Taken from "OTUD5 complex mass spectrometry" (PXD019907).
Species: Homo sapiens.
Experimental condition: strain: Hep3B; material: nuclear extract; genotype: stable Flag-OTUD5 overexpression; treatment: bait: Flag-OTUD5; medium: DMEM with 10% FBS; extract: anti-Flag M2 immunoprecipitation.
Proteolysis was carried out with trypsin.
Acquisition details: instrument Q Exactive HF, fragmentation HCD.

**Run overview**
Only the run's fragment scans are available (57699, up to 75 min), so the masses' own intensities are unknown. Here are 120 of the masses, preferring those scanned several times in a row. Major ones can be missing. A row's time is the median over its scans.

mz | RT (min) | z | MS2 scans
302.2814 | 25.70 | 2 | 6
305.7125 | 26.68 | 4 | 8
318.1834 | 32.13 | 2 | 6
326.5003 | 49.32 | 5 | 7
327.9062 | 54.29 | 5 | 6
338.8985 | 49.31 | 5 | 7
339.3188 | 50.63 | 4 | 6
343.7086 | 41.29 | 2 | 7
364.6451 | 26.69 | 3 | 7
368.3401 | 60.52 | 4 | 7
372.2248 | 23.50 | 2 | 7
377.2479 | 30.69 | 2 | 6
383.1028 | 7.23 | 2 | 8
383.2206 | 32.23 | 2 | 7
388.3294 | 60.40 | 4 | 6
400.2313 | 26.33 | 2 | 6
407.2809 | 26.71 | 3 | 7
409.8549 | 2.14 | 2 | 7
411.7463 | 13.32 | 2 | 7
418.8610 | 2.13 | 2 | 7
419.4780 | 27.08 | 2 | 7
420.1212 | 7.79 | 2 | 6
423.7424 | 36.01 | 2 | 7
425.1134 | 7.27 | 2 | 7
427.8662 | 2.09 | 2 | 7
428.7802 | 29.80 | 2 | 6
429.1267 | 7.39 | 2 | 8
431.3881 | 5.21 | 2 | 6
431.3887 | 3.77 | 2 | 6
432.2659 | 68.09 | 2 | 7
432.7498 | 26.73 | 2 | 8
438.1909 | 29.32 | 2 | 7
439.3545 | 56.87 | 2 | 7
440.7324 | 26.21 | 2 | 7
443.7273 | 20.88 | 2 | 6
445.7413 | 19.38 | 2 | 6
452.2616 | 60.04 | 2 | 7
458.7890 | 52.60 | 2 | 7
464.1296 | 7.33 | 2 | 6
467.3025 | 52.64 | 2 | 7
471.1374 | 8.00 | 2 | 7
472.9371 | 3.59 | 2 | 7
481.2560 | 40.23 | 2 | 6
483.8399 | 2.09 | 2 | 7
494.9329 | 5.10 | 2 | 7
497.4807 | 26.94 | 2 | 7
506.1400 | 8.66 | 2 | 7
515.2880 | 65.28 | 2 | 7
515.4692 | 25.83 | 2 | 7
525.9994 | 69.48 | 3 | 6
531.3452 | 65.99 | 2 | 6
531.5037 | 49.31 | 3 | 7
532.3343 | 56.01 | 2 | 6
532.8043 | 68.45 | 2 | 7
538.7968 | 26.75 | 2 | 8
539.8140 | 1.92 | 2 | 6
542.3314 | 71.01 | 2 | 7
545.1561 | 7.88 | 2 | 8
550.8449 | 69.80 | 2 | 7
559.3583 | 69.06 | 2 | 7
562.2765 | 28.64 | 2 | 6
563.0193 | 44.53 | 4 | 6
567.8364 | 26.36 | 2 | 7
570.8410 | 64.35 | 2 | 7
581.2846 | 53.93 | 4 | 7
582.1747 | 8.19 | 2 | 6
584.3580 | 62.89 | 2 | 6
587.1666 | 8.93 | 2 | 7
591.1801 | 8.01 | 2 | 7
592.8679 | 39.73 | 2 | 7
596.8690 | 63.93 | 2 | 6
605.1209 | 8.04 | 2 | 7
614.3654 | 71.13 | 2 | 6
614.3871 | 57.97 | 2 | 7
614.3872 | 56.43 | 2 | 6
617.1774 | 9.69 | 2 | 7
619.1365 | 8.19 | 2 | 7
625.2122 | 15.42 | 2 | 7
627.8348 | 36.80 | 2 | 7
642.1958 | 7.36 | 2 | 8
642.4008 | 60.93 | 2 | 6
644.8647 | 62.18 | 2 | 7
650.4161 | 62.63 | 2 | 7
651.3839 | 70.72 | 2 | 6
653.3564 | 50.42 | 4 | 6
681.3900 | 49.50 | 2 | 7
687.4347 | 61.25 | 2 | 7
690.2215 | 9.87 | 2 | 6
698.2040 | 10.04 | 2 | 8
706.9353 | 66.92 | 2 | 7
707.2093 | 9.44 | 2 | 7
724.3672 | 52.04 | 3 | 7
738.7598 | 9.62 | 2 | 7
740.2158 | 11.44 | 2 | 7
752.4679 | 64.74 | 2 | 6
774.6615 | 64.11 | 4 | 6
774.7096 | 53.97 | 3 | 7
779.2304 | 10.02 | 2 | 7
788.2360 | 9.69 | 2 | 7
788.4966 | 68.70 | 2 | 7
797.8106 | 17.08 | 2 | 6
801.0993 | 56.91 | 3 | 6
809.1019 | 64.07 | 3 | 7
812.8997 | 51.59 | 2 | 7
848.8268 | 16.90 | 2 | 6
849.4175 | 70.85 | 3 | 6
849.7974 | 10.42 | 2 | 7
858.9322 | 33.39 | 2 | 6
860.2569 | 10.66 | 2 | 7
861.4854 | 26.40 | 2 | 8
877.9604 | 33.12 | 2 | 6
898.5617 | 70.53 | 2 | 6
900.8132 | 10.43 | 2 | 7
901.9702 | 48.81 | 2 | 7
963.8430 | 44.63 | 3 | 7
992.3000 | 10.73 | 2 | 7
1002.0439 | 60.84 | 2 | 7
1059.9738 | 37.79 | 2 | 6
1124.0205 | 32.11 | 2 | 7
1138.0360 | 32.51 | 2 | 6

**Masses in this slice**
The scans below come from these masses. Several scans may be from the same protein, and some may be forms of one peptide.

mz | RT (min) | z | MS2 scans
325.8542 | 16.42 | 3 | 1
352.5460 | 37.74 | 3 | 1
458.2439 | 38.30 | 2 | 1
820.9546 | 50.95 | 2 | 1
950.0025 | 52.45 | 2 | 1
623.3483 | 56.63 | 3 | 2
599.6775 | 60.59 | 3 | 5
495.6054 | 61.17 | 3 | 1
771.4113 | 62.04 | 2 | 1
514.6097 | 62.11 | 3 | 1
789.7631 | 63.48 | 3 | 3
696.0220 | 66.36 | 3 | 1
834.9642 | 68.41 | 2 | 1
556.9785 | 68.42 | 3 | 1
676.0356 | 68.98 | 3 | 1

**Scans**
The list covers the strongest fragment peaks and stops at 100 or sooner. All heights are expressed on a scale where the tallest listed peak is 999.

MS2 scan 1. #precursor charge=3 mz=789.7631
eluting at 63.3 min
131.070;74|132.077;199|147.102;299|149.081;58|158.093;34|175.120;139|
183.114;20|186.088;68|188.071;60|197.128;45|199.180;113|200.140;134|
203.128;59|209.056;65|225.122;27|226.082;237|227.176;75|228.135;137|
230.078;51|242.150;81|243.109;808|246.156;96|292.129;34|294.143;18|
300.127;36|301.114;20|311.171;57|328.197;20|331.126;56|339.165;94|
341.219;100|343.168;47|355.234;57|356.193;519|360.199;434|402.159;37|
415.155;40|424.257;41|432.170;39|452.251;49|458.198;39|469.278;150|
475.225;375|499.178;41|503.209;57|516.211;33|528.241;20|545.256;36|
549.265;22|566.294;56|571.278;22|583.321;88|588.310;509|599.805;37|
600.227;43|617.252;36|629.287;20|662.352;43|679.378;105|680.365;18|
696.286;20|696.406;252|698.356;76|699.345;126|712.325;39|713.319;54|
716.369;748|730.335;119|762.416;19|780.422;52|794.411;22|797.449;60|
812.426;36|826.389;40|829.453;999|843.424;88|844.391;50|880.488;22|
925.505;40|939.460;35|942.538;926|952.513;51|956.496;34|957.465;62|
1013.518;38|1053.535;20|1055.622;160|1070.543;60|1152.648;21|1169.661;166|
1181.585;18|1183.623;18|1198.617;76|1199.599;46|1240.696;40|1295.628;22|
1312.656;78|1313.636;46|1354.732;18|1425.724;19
Call: NQILNLTTDNANILLQIDNAR - 99%
Protein: Keratin, type I cytoskeletal 10 (KRT10, P13645) (or a close relative), a common contaminant
Peak labels: 175.120 (y1), 246.156 (y2), 360.199 (y3), 475.225 (y4), 588.310 (y5), 716.369 (y6), 829.453 (y7), 942.538 (y8), 1055.622 (y9), 1169.661 (y10), 1240.696 (y11), 1354.732 (y12), 243.109 (b2), 356.193 (b3), 469.278 (b4), 583.321 (b5), 696.406 (b6), 797.449 (b7), 1013.518 (b9), 1198.617 (b11), 1312.656 (b12), 1425.724 (b13), 158.093 (y1-17), 343.168 (y3-17), 458.198 (y4-17), 571.278 (y5-17), 698.356 (y6-18), 699.345 (y6-17), 812.426 (y7-17), 925.505 (y8-17), 1152.648 (y10-17), 226.082 (b2-17), 339.165 (b3-17), 452.251 (b4-17), 566.294 (b5-17), 679.378 (b6-17), 780.422 (b7-17), 880.488 (b8-18), 1181.585 (b11-17), 1295.628 (b12-17), 328.197 (a3), 186.088 (internal-NA), 199.180 (internal-IL-28), 200.140 (internal-LN-28), 227.176 (internal-IL), 228.135 (internal-LN), 230.078 (internal-DN), 242.150 (internal-QI), 301.114 (internal-DNA), 331.126 (internal-TDN), 341.219 (internal-ILN), 355.234 (internal-QIL), 402.159 (internal-TDNA), 415.155 (internal-DNAN), 432.170 (internal-TTDN)

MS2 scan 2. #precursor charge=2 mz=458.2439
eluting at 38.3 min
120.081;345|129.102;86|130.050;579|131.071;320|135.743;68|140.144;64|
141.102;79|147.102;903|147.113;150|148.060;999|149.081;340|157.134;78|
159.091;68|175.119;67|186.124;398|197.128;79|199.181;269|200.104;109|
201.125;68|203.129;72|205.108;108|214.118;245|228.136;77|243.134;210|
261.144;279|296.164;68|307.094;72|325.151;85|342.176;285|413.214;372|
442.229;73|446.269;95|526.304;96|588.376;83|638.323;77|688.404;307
Call: NVQALEIE - 99%
Protein: Keratin, type I cytoskeletal 10 (KRT10, P13645) (or a close relative), a common contaminant
Peak labels: 148.060 (y1), 261.144 (y2), 214.118 (b2), 342.176 (b3), 413.214 (b4), 526.304 (b5), 130.050 (y1-18), 243.134 (y2-18), 325.151 (b3-17), 186.124 (a2), 200.104 (internal-QA), 228.136 (internal-VQ), 442.229 (internal-QALE)

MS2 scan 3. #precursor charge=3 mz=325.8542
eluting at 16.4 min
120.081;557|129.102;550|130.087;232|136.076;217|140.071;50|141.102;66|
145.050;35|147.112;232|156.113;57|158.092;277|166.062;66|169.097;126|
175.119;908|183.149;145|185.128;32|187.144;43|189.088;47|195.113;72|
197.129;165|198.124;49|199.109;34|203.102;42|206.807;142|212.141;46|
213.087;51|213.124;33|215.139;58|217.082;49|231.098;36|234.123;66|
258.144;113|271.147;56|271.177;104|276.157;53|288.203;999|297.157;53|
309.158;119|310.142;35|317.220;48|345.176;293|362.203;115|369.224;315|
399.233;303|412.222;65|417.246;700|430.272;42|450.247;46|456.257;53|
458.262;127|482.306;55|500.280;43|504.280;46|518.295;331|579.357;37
Call: KSEITELR - 99%
Protein: Keratin, type I cytoskeletal 10 (KRT10, P13645) (or a close relative), a common contaminant
Peak labels: 175.119 (y1), 288.203 (y2), 417.246 (y3), 518.295 (y4), 345.176 (b3), 458.262 (b4), 158.092 (y1-17), 271.177 (y2-17), 399.233 (y3-18), 500.280 (y4-18), 198.124 (b2-18), 199.109 (b2-17), 187.144 (internal-IT-28), 189.088 (internal-SE-28), 197.129 (internal-IT-18), 203.102 (internal-TE-28), 213.087 (internal-TE-18), 215.139 (internal-IT), 217.082 (internal-SE), 231.098 (internal-TE)

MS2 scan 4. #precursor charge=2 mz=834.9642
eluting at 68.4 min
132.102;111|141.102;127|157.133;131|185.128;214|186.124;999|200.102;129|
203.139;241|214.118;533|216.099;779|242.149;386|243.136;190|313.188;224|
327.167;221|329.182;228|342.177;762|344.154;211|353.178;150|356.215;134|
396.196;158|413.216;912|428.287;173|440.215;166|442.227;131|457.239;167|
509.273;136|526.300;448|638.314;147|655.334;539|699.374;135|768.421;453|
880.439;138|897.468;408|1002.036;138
Relative to scan 2, this peptide measures about 753.44 Da heavier. The peaks in common include scan 2's b2, b3, b4 and b5.
Call: NVQALEIELQSQLAL - 99%
Protein: Keratin, type I cytoskeletal 10 (KRT10, P13645) (or a close relative), a common contaminant
Peak labels: 132.102 (y1), 203.139 (y2), 214.118 (b2), 342.177 (b3), 413.216 (b4), 526.300 (b5), 655.334 (b6), 768.421 (b7), 897.468 (b8), 185.128 (y2-18), 509.273 (b5-17), 638.314 (b6-17), 880.439 (b8-17), 186.124 (a2), 200.102 (internal-QA), 216.099 (internal-QS), 242.149 (internal-LQ), 243.136 (internal-LE), 313.188 (internal-QAL), 329.182 (internal-LQS), 344.154 (internal-QSQ), 356.215 (internal-LEI), 442.227 (internal-QALE), 457.239 (internal-LQSQ)

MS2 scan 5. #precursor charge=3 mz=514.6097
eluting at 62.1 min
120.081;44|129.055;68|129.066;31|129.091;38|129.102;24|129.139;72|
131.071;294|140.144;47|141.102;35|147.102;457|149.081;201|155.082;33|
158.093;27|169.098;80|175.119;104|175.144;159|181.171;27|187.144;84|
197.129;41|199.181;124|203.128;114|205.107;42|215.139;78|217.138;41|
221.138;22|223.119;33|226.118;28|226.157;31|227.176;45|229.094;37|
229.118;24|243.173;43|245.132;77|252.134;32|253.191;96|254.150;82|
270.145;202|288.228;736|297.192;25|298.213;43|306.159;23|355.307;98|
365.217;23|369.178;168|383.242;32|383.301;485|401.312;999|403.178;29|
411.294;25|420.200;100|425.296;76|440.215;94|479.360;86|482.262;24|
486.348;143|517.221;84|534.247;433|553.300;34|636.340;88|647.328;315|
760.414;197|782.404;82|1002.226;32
Call: APGVDLTQLLNNMR - 99%
Protein: Keratin, type I cytoskeletal 10 (KRT10, P13645) (or a close relative), a common contaminant
Peak labels: 175.119 (y1), 306.159 (y2), 420.200 (y3), 534.247 (y4), 647.328 (y5), 760.414 (y6), 169.098 (b2), 226.118 (b3), 440.215 (b5), 553.300 (b6), 782.404 (b8), 158.093 (y1-17), 403.178 (y3-17), 517.221 (y4-17), 636.340 (b7-18), 141.102 (a2), 254.150 (internal-PGV), 369.178 (internal-PGVD), 482.262 (internal-PGVDL)

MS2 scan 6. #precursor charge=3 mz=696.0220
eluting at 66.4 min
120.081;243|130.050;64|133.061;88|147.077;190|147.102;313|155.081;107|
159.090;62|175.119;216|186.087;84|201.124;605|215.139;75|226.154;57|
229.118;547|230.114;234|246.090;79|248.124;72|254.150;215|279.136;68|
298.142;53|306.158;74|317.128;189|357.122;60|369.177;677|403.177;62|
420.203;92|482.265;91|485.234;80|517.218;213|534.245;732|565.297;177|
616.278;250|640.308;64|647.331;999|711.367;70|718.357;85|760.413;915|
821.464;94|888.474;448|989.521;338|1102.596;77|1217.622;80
Compared with scan 5, this peptide measures about 544.24 Da heavier. Recurring here: scan 5's y1, y2, y3, y4, y5 and y6.
Call: VEMNAAPGVDLTQLLNNMR - 99%
Protein: Keratin, type I cytoskeletal 10 (KRT10, P13645) (or a close relative), a common contaminant
Peak labels: 175.119 (y1), 306.158 (y2), 420.203 (y3), 534.245 (y4), 647.331 (y5), 760.413 (y6), 888.474 (y7), 989.521 (y8), 1102.596 (y9), 1217.622 (y10), 229.118 (b2), 616.278 (b6), 403.177 (y3-17), 517.218 (y4-17), 201.124 (a2), 155.081 (internal-PG), 186.087 (internal-NA), 215.139 (internal-LT), 230.114 (internal-TQ), 246.090 (internal-MN), 254.150 (internal-PGV), 317.128 (internal-MNA), 369.177 (internal-PGVD)

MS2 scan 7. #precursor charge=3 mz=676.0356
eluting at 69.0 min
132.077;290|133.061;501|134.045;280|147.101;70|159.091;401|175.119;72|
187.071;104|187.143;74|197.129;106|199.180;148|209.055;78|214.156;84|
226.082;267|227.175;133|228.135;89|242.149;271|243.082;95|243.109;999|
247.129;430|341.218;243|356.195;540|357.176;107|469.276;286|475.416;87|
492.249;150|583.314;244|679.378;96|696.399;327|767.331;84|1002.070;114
Against scan 1, this peptide measures about 341.18 Da lighter. Shared peaks include scan 1's b2, b3, b4, b5 and b6. Shifted by that mass: that scan's y4 to 134.045 (y1 here), y5 to 247.129 (y2 here).
Call: NQILNLTTDNANILLQID - 90%
Protein: Keratin, type I cytoskeletal 10 (KRT10, P13645) (or a close relative), a common contaminant
Peak labels: 134.045 (y1), 247.129 (y2), 243.109 (b2), 356.195 (b3), 469.276 (b4), 583.314 (b5), 696.399 (b6), 357.176 (y3-18), 226.082 (b2-17), 679.378 (b6-17), 199.180 (internal-IL-28), 214.156 (internal-QI-28), 227.175 (internal-IL), 228.135 (internal-LN), 242.149 (internal-QI), 341.218 (internal-ILN)

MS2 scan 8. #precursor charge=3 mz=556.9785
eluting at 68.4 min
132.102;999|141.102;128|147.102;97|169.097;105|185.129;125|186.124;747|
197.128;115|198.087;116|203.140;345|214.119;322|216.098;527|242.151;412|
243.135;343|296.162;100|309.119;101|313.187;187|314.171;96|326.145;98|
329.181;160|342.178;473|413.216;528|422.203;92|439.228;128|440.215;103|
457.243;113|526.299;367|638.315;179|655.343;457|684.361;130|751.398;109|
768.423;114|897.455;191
Same neutral mass as scan 4, at another charge and at about the same time. The peaks in common include scan 4's b2, b3, b4, b5, b6, b7, y1 and y2.
Call: NVQALEIELQSQLAL - 98%
Protein: Keratin, type I cytoskeletal 10 (KRT10, P13645) (or a close relative), a common contaminant
Peak labels: 132.102 (y1), 203.140 (y2), 214.119 (b2), 342.178 (b3), 413.216 (b4), 526.299 (b5), 655.343 (b6), 768.423 (b7), 185.129 (y2-18), 638.315 (b6-17), 751.398 (b7-17), 186.124 (a2), 198.087 (internal-QS-18), 216.098 (internal-QS), 242.151 (internal-LQ), 243.135 (internal-LE), 296.162 (internal-ALE-18), 313.187 (internal-QAL), 314.171 (internal-ALE), 329.181 (internal-LQS), 457.243 (internal-LQSQ)

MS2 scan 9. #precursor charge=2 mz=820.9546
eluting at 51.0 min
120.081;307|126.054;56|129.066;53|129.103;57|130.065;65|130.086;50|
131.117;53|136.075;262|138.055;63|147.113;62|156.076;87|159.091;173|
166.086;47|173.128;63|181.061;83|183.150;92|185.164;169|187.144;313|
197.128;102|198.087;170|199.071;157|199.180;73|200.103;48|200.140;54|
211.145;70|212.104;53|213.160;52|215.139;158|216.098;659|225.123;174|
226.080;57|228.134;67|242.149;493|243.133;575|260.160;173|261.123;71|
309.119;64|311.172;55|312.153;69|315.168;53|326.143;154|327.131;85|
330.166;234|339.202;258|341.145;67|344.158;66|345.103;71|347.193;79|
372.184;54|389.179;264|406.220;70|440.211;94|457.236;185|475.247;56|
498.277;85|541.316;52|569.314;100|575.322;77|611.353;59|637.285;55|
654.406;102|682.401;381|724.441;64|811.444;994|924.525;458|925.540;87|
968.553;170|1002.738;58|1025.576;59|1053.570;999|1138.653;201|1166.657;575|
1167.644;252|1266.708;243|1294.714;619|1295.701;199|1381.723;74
Call: RNVQALEIELQSQL - 99%
Protein: Keratin, type I cytoskeletal 10 (KRT10, P13645) (or a close relative), a common contaminant
Peak labels: 260.160 (y2), 347.193 (y3), 475.247 (y4), 498.277 (b4), 569.314 (b5), 682.401 (b6), 811.444 (b7), 406.220 (b7(2+)), 924.525 (b8), 1053.570 (b9), 1166.657 (b10), 1294.714 (b11), 242.149 (y2-18), 243.133 (y2-17), 330.166 (y3-17), 457.236 (y4-18), 575.322 (b10-17(2+)), 541.316 (a5), 654.406 (a6), 1025.576 (a9), 1138.653 (a10), 1266.708 (a11), 198.087 (internal-QS-18), 200.103 (internal-QA), 200.140 (internal-VQ-28), 216.098 (internal-QS), 228.134 (internal-VQ), 326.143 (internal-QSQ-18), 344.158 (internal-QSQ)

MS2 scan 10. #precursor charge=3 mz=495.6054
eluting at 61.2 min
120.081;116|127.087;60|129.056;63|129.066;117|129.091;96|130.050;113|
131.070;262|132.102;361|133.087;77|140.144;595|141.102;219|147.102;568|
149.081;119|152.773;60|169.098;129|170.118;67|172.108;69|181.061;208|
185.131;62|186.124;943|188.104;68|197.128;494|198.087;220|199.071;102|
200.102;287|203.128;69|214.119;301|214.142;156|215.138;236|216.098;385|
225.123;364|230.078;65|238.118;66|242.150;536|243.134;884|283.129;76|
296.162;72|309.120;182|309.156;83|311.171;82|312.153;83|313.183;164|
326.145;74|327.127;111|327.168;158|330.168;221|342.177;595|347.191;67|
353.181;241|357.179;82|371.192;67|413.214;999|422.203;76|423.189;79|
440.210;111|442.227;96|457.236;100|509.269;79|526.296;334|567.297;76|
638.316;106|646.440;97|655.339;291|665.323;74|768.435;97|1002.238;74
Compared with scan 9, this peptide measures about 156.10 Da lighter. Recurring here: scan 9's y3. Shifted by that mass: that scan's b4 to 342.177 (b3 here), b5 to 413.214 (b4 here), b6 to 526.296 (b5 here), b7 to 655.339 (b6 here), b8 to 768.435 (b7 here).
Call: NVQALEIELQSQL - 99%
Protein: Keratin, type I cytoskeletal 10 (KRT10, P13645) (or a close relative), a common contaminant
Peak labels: 132.102 (y1), 347.191 (y3), 214.119 (b2), 342.177 (b3), 413.214 (b4), 526.296 (b5), 655.339 (b6), 768.435 (b7), 242.150 (y2-18), 243.134 (y2-17), 330.168 (y3-17), 457.236 (y4-18), 509.269 (b5-17), 638.316 (b6-17), 186.124 (a2), 353.181 (internal-ELQ-18), 371.192 (internal-ELQ), 442.227 (internal-QALE)

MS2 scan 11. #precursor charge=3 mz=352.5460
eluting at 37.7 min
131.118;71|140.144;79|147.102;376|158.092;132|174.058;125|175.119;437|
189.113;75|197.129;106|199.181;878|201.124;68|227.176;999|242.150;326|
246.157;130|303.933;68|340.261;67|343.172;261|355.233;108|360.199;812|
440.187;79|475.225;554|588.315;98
Compared with scan 1, this peptide measures about 1311.65 Da lighter. The peaks in common include that scan's y1, y2, y3, y4 and y5.
Call: ILLQIDNAR - 95%
Protein: Keratin, type I cytoskeletal 10 (KRT10, P13645) (or a close relative), a common contaminant
Peak labels: 175.119 (y1), 246.157 (y2), 360.199 (y3), 475.225 (y4), 588.315 (y5), 227.176 (b2), 340.261 (b3), 158.092 (y1-17), 343.172 (y3-17), 199.181 (a2), 242.150 (internal-LQ), 355.233 (internal-LLQ)

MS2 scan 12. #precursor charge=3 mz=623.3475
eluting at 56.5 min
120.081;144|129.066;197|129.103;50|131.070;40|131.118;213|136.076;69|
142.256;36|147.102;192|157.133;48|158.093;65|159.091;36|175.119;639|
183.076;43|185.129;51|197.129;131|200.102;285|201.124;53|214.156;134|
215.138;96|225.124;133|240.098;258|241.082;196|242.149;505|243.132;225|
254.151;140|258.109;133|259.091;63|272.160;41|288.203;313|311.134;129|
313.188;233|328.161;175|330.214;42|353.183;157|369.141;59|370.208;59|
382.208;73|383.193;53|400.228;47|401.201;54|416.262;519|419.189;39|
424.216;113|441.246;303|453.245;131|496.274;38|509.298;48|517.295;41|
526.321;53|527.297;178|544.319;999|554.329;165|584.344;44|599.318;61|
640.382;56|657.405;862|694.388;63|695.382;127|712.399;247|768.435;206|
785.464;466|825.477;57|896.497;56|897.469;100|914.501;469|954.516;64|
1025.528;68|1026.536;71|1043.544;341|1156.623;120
Call: IQAQISALEEQLQQIR - 99%
Protein: Keratin, type I cytoskeletal 10 (KRT10, P13645) (or a close relative), a common contaminant
Peak labels: 175.119 (y1), 288.203 (y2), 416.262 (y3), 544.319 (y4), 657.405 (y5), 785.464 (y6), 914.501 (y7), 1043.544 (y8), 1156.623 (y9), 242.149 (b2), 313.188 (b3), 441.246 (b4), 554.329 (b5), 712.399 (b7), 825.477 (b8), 954.516 (b9), 158.093 (y1-17), 527.297 (y4-17), 640.382 (y5-17), 768.435 (y6-17), 896.497 (y7-18), 897.469 (y7-17), 1025.528 (y8-18), 1026.536 (y8-17), 225.124 (b2-17), 424.216 (b4-17), 694.388 (b7-18), 695.382 (b7-17), 214.156 (a2), 157.133 (internal-AL-28), 185.129 (internal-AL), 200.102 (internal-QA), 201.124 (internal-IS), 215.138 (internal-LE-28), 240.098 (internal-EQ-18), 241.082 (internal-EE-18), 243.132 (internal-LE), 254.151 (internal-ISA-18), 258.109 (internal-EQ), 259.091 (internal-EE), 272.160 (internal-ISA), 328.161 (internal-QAQ), 370.208 (internal-QLQ), 401.201 (internal-SALE)

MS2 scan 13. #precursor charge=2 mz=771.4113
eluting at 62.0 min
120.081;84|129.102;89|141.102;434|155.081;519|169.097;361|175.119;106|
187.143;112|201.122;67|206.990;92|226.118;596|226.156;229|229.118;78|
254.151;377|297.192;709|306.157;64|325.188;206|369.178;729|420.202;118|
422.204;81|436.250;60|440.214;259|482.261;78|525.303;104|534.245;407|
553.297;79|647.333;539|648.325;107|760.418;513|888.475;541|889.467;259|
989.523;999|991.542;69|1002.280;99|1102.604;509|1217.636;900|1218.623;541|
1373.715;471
Same neutral mass as scan 5, at another charge and at about the same time. The peaks in common include that scan's b5, b6, y1, y2, y3, y4, y5 and y6.
Call: APGVDLTQLLNNMR - 99%
Protein: Keratin, type I cytoskeletal 10 (KRT10, P13645) (or a close relative), a common contaminant
Peak labels: 175.119 (y1), 306.157 (y2), 420.202 (y3), 534.245 (y4), 647.333 (y5), 760.418 (y6), 888.475 (y7), 989.523 (y8), 1102.604 (y9), 1217.636 (y10), 1373.715 (y12), 169.097 (b2), 226.118 (b3), 325.188 (b4), 440.214 (b5), 553.297 (b6), 422.204 (b5-18), 991.542 (b10-17), 141.102 (a2), 297.192 (a4), 525.303 (a6), 155.081 (internal-PG), 201.122 (internal-DL-28), 229.118 (internal-DL), 254.151 (internal-PGV), 369.178 (internal-PGVD), 482.261 (internal-PGVDL)

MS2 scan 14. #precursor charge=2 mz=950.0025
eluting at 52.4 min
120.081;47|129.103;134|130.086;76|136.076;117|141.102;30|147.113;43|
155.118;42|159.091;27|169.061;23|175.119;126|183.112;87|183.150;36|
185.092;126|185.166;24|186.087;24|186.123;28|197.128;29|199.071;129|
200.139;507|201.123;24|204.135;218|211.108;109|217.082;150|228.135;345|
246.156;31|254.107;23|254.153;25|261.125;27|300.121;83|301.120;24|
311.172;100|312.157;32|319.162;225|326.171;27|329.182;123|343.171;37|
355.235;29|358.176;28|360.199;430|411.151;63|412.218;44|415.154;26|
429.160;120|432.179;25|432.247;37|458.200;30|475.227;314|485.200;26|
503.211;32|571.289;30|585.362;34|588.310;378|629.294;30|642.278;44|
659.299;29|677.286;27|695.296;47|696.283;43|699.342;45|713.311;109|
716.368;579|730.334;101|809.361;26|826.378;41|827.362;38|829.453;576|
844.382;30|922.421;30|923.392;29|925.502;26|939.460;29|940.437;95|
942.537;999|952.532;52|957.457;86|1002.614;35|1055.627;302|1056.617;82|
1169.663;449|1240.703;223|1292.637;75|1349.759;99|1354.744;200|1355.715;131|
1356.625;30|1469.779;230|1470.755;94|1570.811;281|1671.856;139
Against scan 1, the neutral mass is about 468.28 Da lighter. Recurring here: scan 1's y5, y6, y7, y8, y9, y10, y11 and y12. Shifted by that mass: that scan's b6 to 228.135 (b2 here), b11 to 730.334 (b7 here), b12 to 844.382 (b8 here), b13 to 957.457 (b9 here).
Call: NLTTDNANILLQIDNAR - 99%
Protein: Keratin, type I cytoskeletal 10 (KRT10, P13645) (or a close relative), a common contaminant
Peak labels: 175.119 (y1), 246.156 (y2), 360.199 (y3), 475.227 (y4), 588.310 (y5), 716.368 (y6), 829.453 (y7), 942.537 (y8), 1055.627 (y9), 1169.663 (y10), 1240.703 (y11), 1354.744 (y12), 1469.779 (y13), 1570.811 (y14), 1671.856 (y15), 228.135 (b2), 329.182 (b3), 659.299 (b6), 730.334 (b7), 844.382 (b8), 957.457 (b9), 343.171 (y3-17), 458.200 (y4-17), 571.289 (y5-17), 699.342 (y6-17), 925.502 (y8-17), 211.108 (b2-17), 311.172 (b3-18), 312.157 (b3-17), 412.218 (b4-18), 642.278 (b6-17), 713.311 (b7-17), 939.460 (b9-18), 940.437 (b9-17), 200.139 (a2), 186.087 (internal-NA), 199.071 (internal-TD-18), 217.082 (internal-TD), 355.235 (internal-LLQ), 415.154 (internal-DNAN)

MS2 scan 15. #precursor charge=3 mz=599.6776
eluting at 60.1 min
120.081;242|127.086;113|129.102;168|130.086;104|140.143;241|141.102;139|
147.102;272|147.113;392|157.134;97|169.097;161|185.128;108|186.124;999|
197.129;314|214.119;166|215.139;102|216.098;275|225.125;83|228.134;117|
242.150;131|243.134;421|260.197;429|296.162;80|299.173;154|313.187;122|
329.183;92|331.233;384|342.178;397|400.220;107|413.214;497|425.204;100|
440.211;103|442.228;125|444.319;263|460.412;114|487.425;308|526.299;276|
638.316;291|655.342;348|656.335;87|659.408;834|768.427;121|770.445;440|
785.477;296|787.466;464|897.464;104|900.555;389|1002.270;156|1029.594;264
Against scan 4, this peptide measures about 128.10 Da heavier. Shared peaks include that scan's b2, b3, b4, b5, b6, b7 and b8. Shifted by that mass: that scan's y1 to 260.197 (y2 here), y2 to 331.233 (y3 here).
Call: NVQALEIELQSQLALK - 99%
Protein: Keratin, type I cytoskeletal 10 (KRT10, P13645) (or a close relative), a common contaminant
Peak labels: 147.113 (y1), 260.197 (y2), 331.233 (y3), 444.319 (y4), 659.408 (y6), 787.466 (y7), 900.555 (y8), 1029.594 (y9), 214.119 (b2), 342.178 (b3), 413.214 (b4), 526.299 (b5), 655.342 (b6), 768.427 (b7), 897.464 (b8), 129.102 (y1-18), 130.086 (y1-17), 770.445 (y7-17), 638.316 (b6-17), 186.124 (a2), 157.134 (internal-AL-28), 185.128 (internal-AL), 215.139 (internal-LE-28), 216.098 (internal-QS), 225.125 (internal-LE-18), 228.134 (internal-VQ), 242.150 (internal-LQ), 243.134 (internal-LE), 299.173 (internal-VQA), 313.187 (internal-QAL), 329.183 (internal-LQS), 400.220 (internal-SQLA), 442.228 (internal-QALE)

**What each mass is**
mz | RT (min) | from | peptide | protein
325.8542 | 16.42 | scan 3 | KSEITELR | KRT10 (or a close relative), a contaminant
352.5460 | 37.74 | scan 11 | ILLQIDNAR | KRT10 (or a close relative), a contaminant
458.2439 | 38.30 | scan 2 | NVQALEIE | KRT10 (or a close relative), a contaminant
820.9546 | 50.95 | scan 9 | RNVQALEIELQSQL | KRT10 (or a close relative), a contaminant
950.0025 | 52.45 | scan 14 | NLTTDNANILLQIDNAR | KRT10 (or a close relative), a contaminant
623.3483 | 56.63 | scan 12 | IQAQISALEEQLQQIR | KRT10 (or a close relative), a contaminant
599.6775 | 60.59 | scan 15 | NVQALEIELQSQLALK | KRT10 (or a close relative), a contaminant
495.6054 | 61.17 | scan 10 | NVQALEIELQSQL | KRT10 (or a close relative), a contaminant
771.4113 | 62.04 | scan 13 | APGVDLTQLLNNMR | KRT10 (or a close relative), a contaminant
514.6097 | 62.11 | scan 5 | APGVDLTQLLNNMR | KRT10 (or a close relative), a contaminant
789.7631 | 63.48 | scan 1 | NQILNLTTDNANILLQIDNAR | KRT10 (or a close relative), a contaminant
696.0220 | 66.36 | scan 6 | VEMNAAPGVDLTQLLNNMR | KRT10 (or a close relative), a contaminant
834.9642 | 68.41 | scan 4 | NVQALEIELQSQLAL | KRT10 (or a close relative), a contaminant
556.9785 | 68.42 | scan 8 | NVQALEIELQSQLAL | KRT10 (or a close relative), a contaminant
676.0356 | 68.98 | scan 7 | NQILNLTTDNANILLQID | KRT10 (or a close relative), a contaminant

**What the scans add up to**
- Scans 1, 2, 3, 4, 5, 6, 7, 8, 9, 10, 11, 12, 13, 14 and 15: 13 peptides of Keratin, type I cytoskeletal 10 (KRT10, P13645), a common contaminant. These scans cover residues 208-228, 304-322, 362-386 and 407-422 of its 584 residues. 1 of the peptides could also come from a close relative.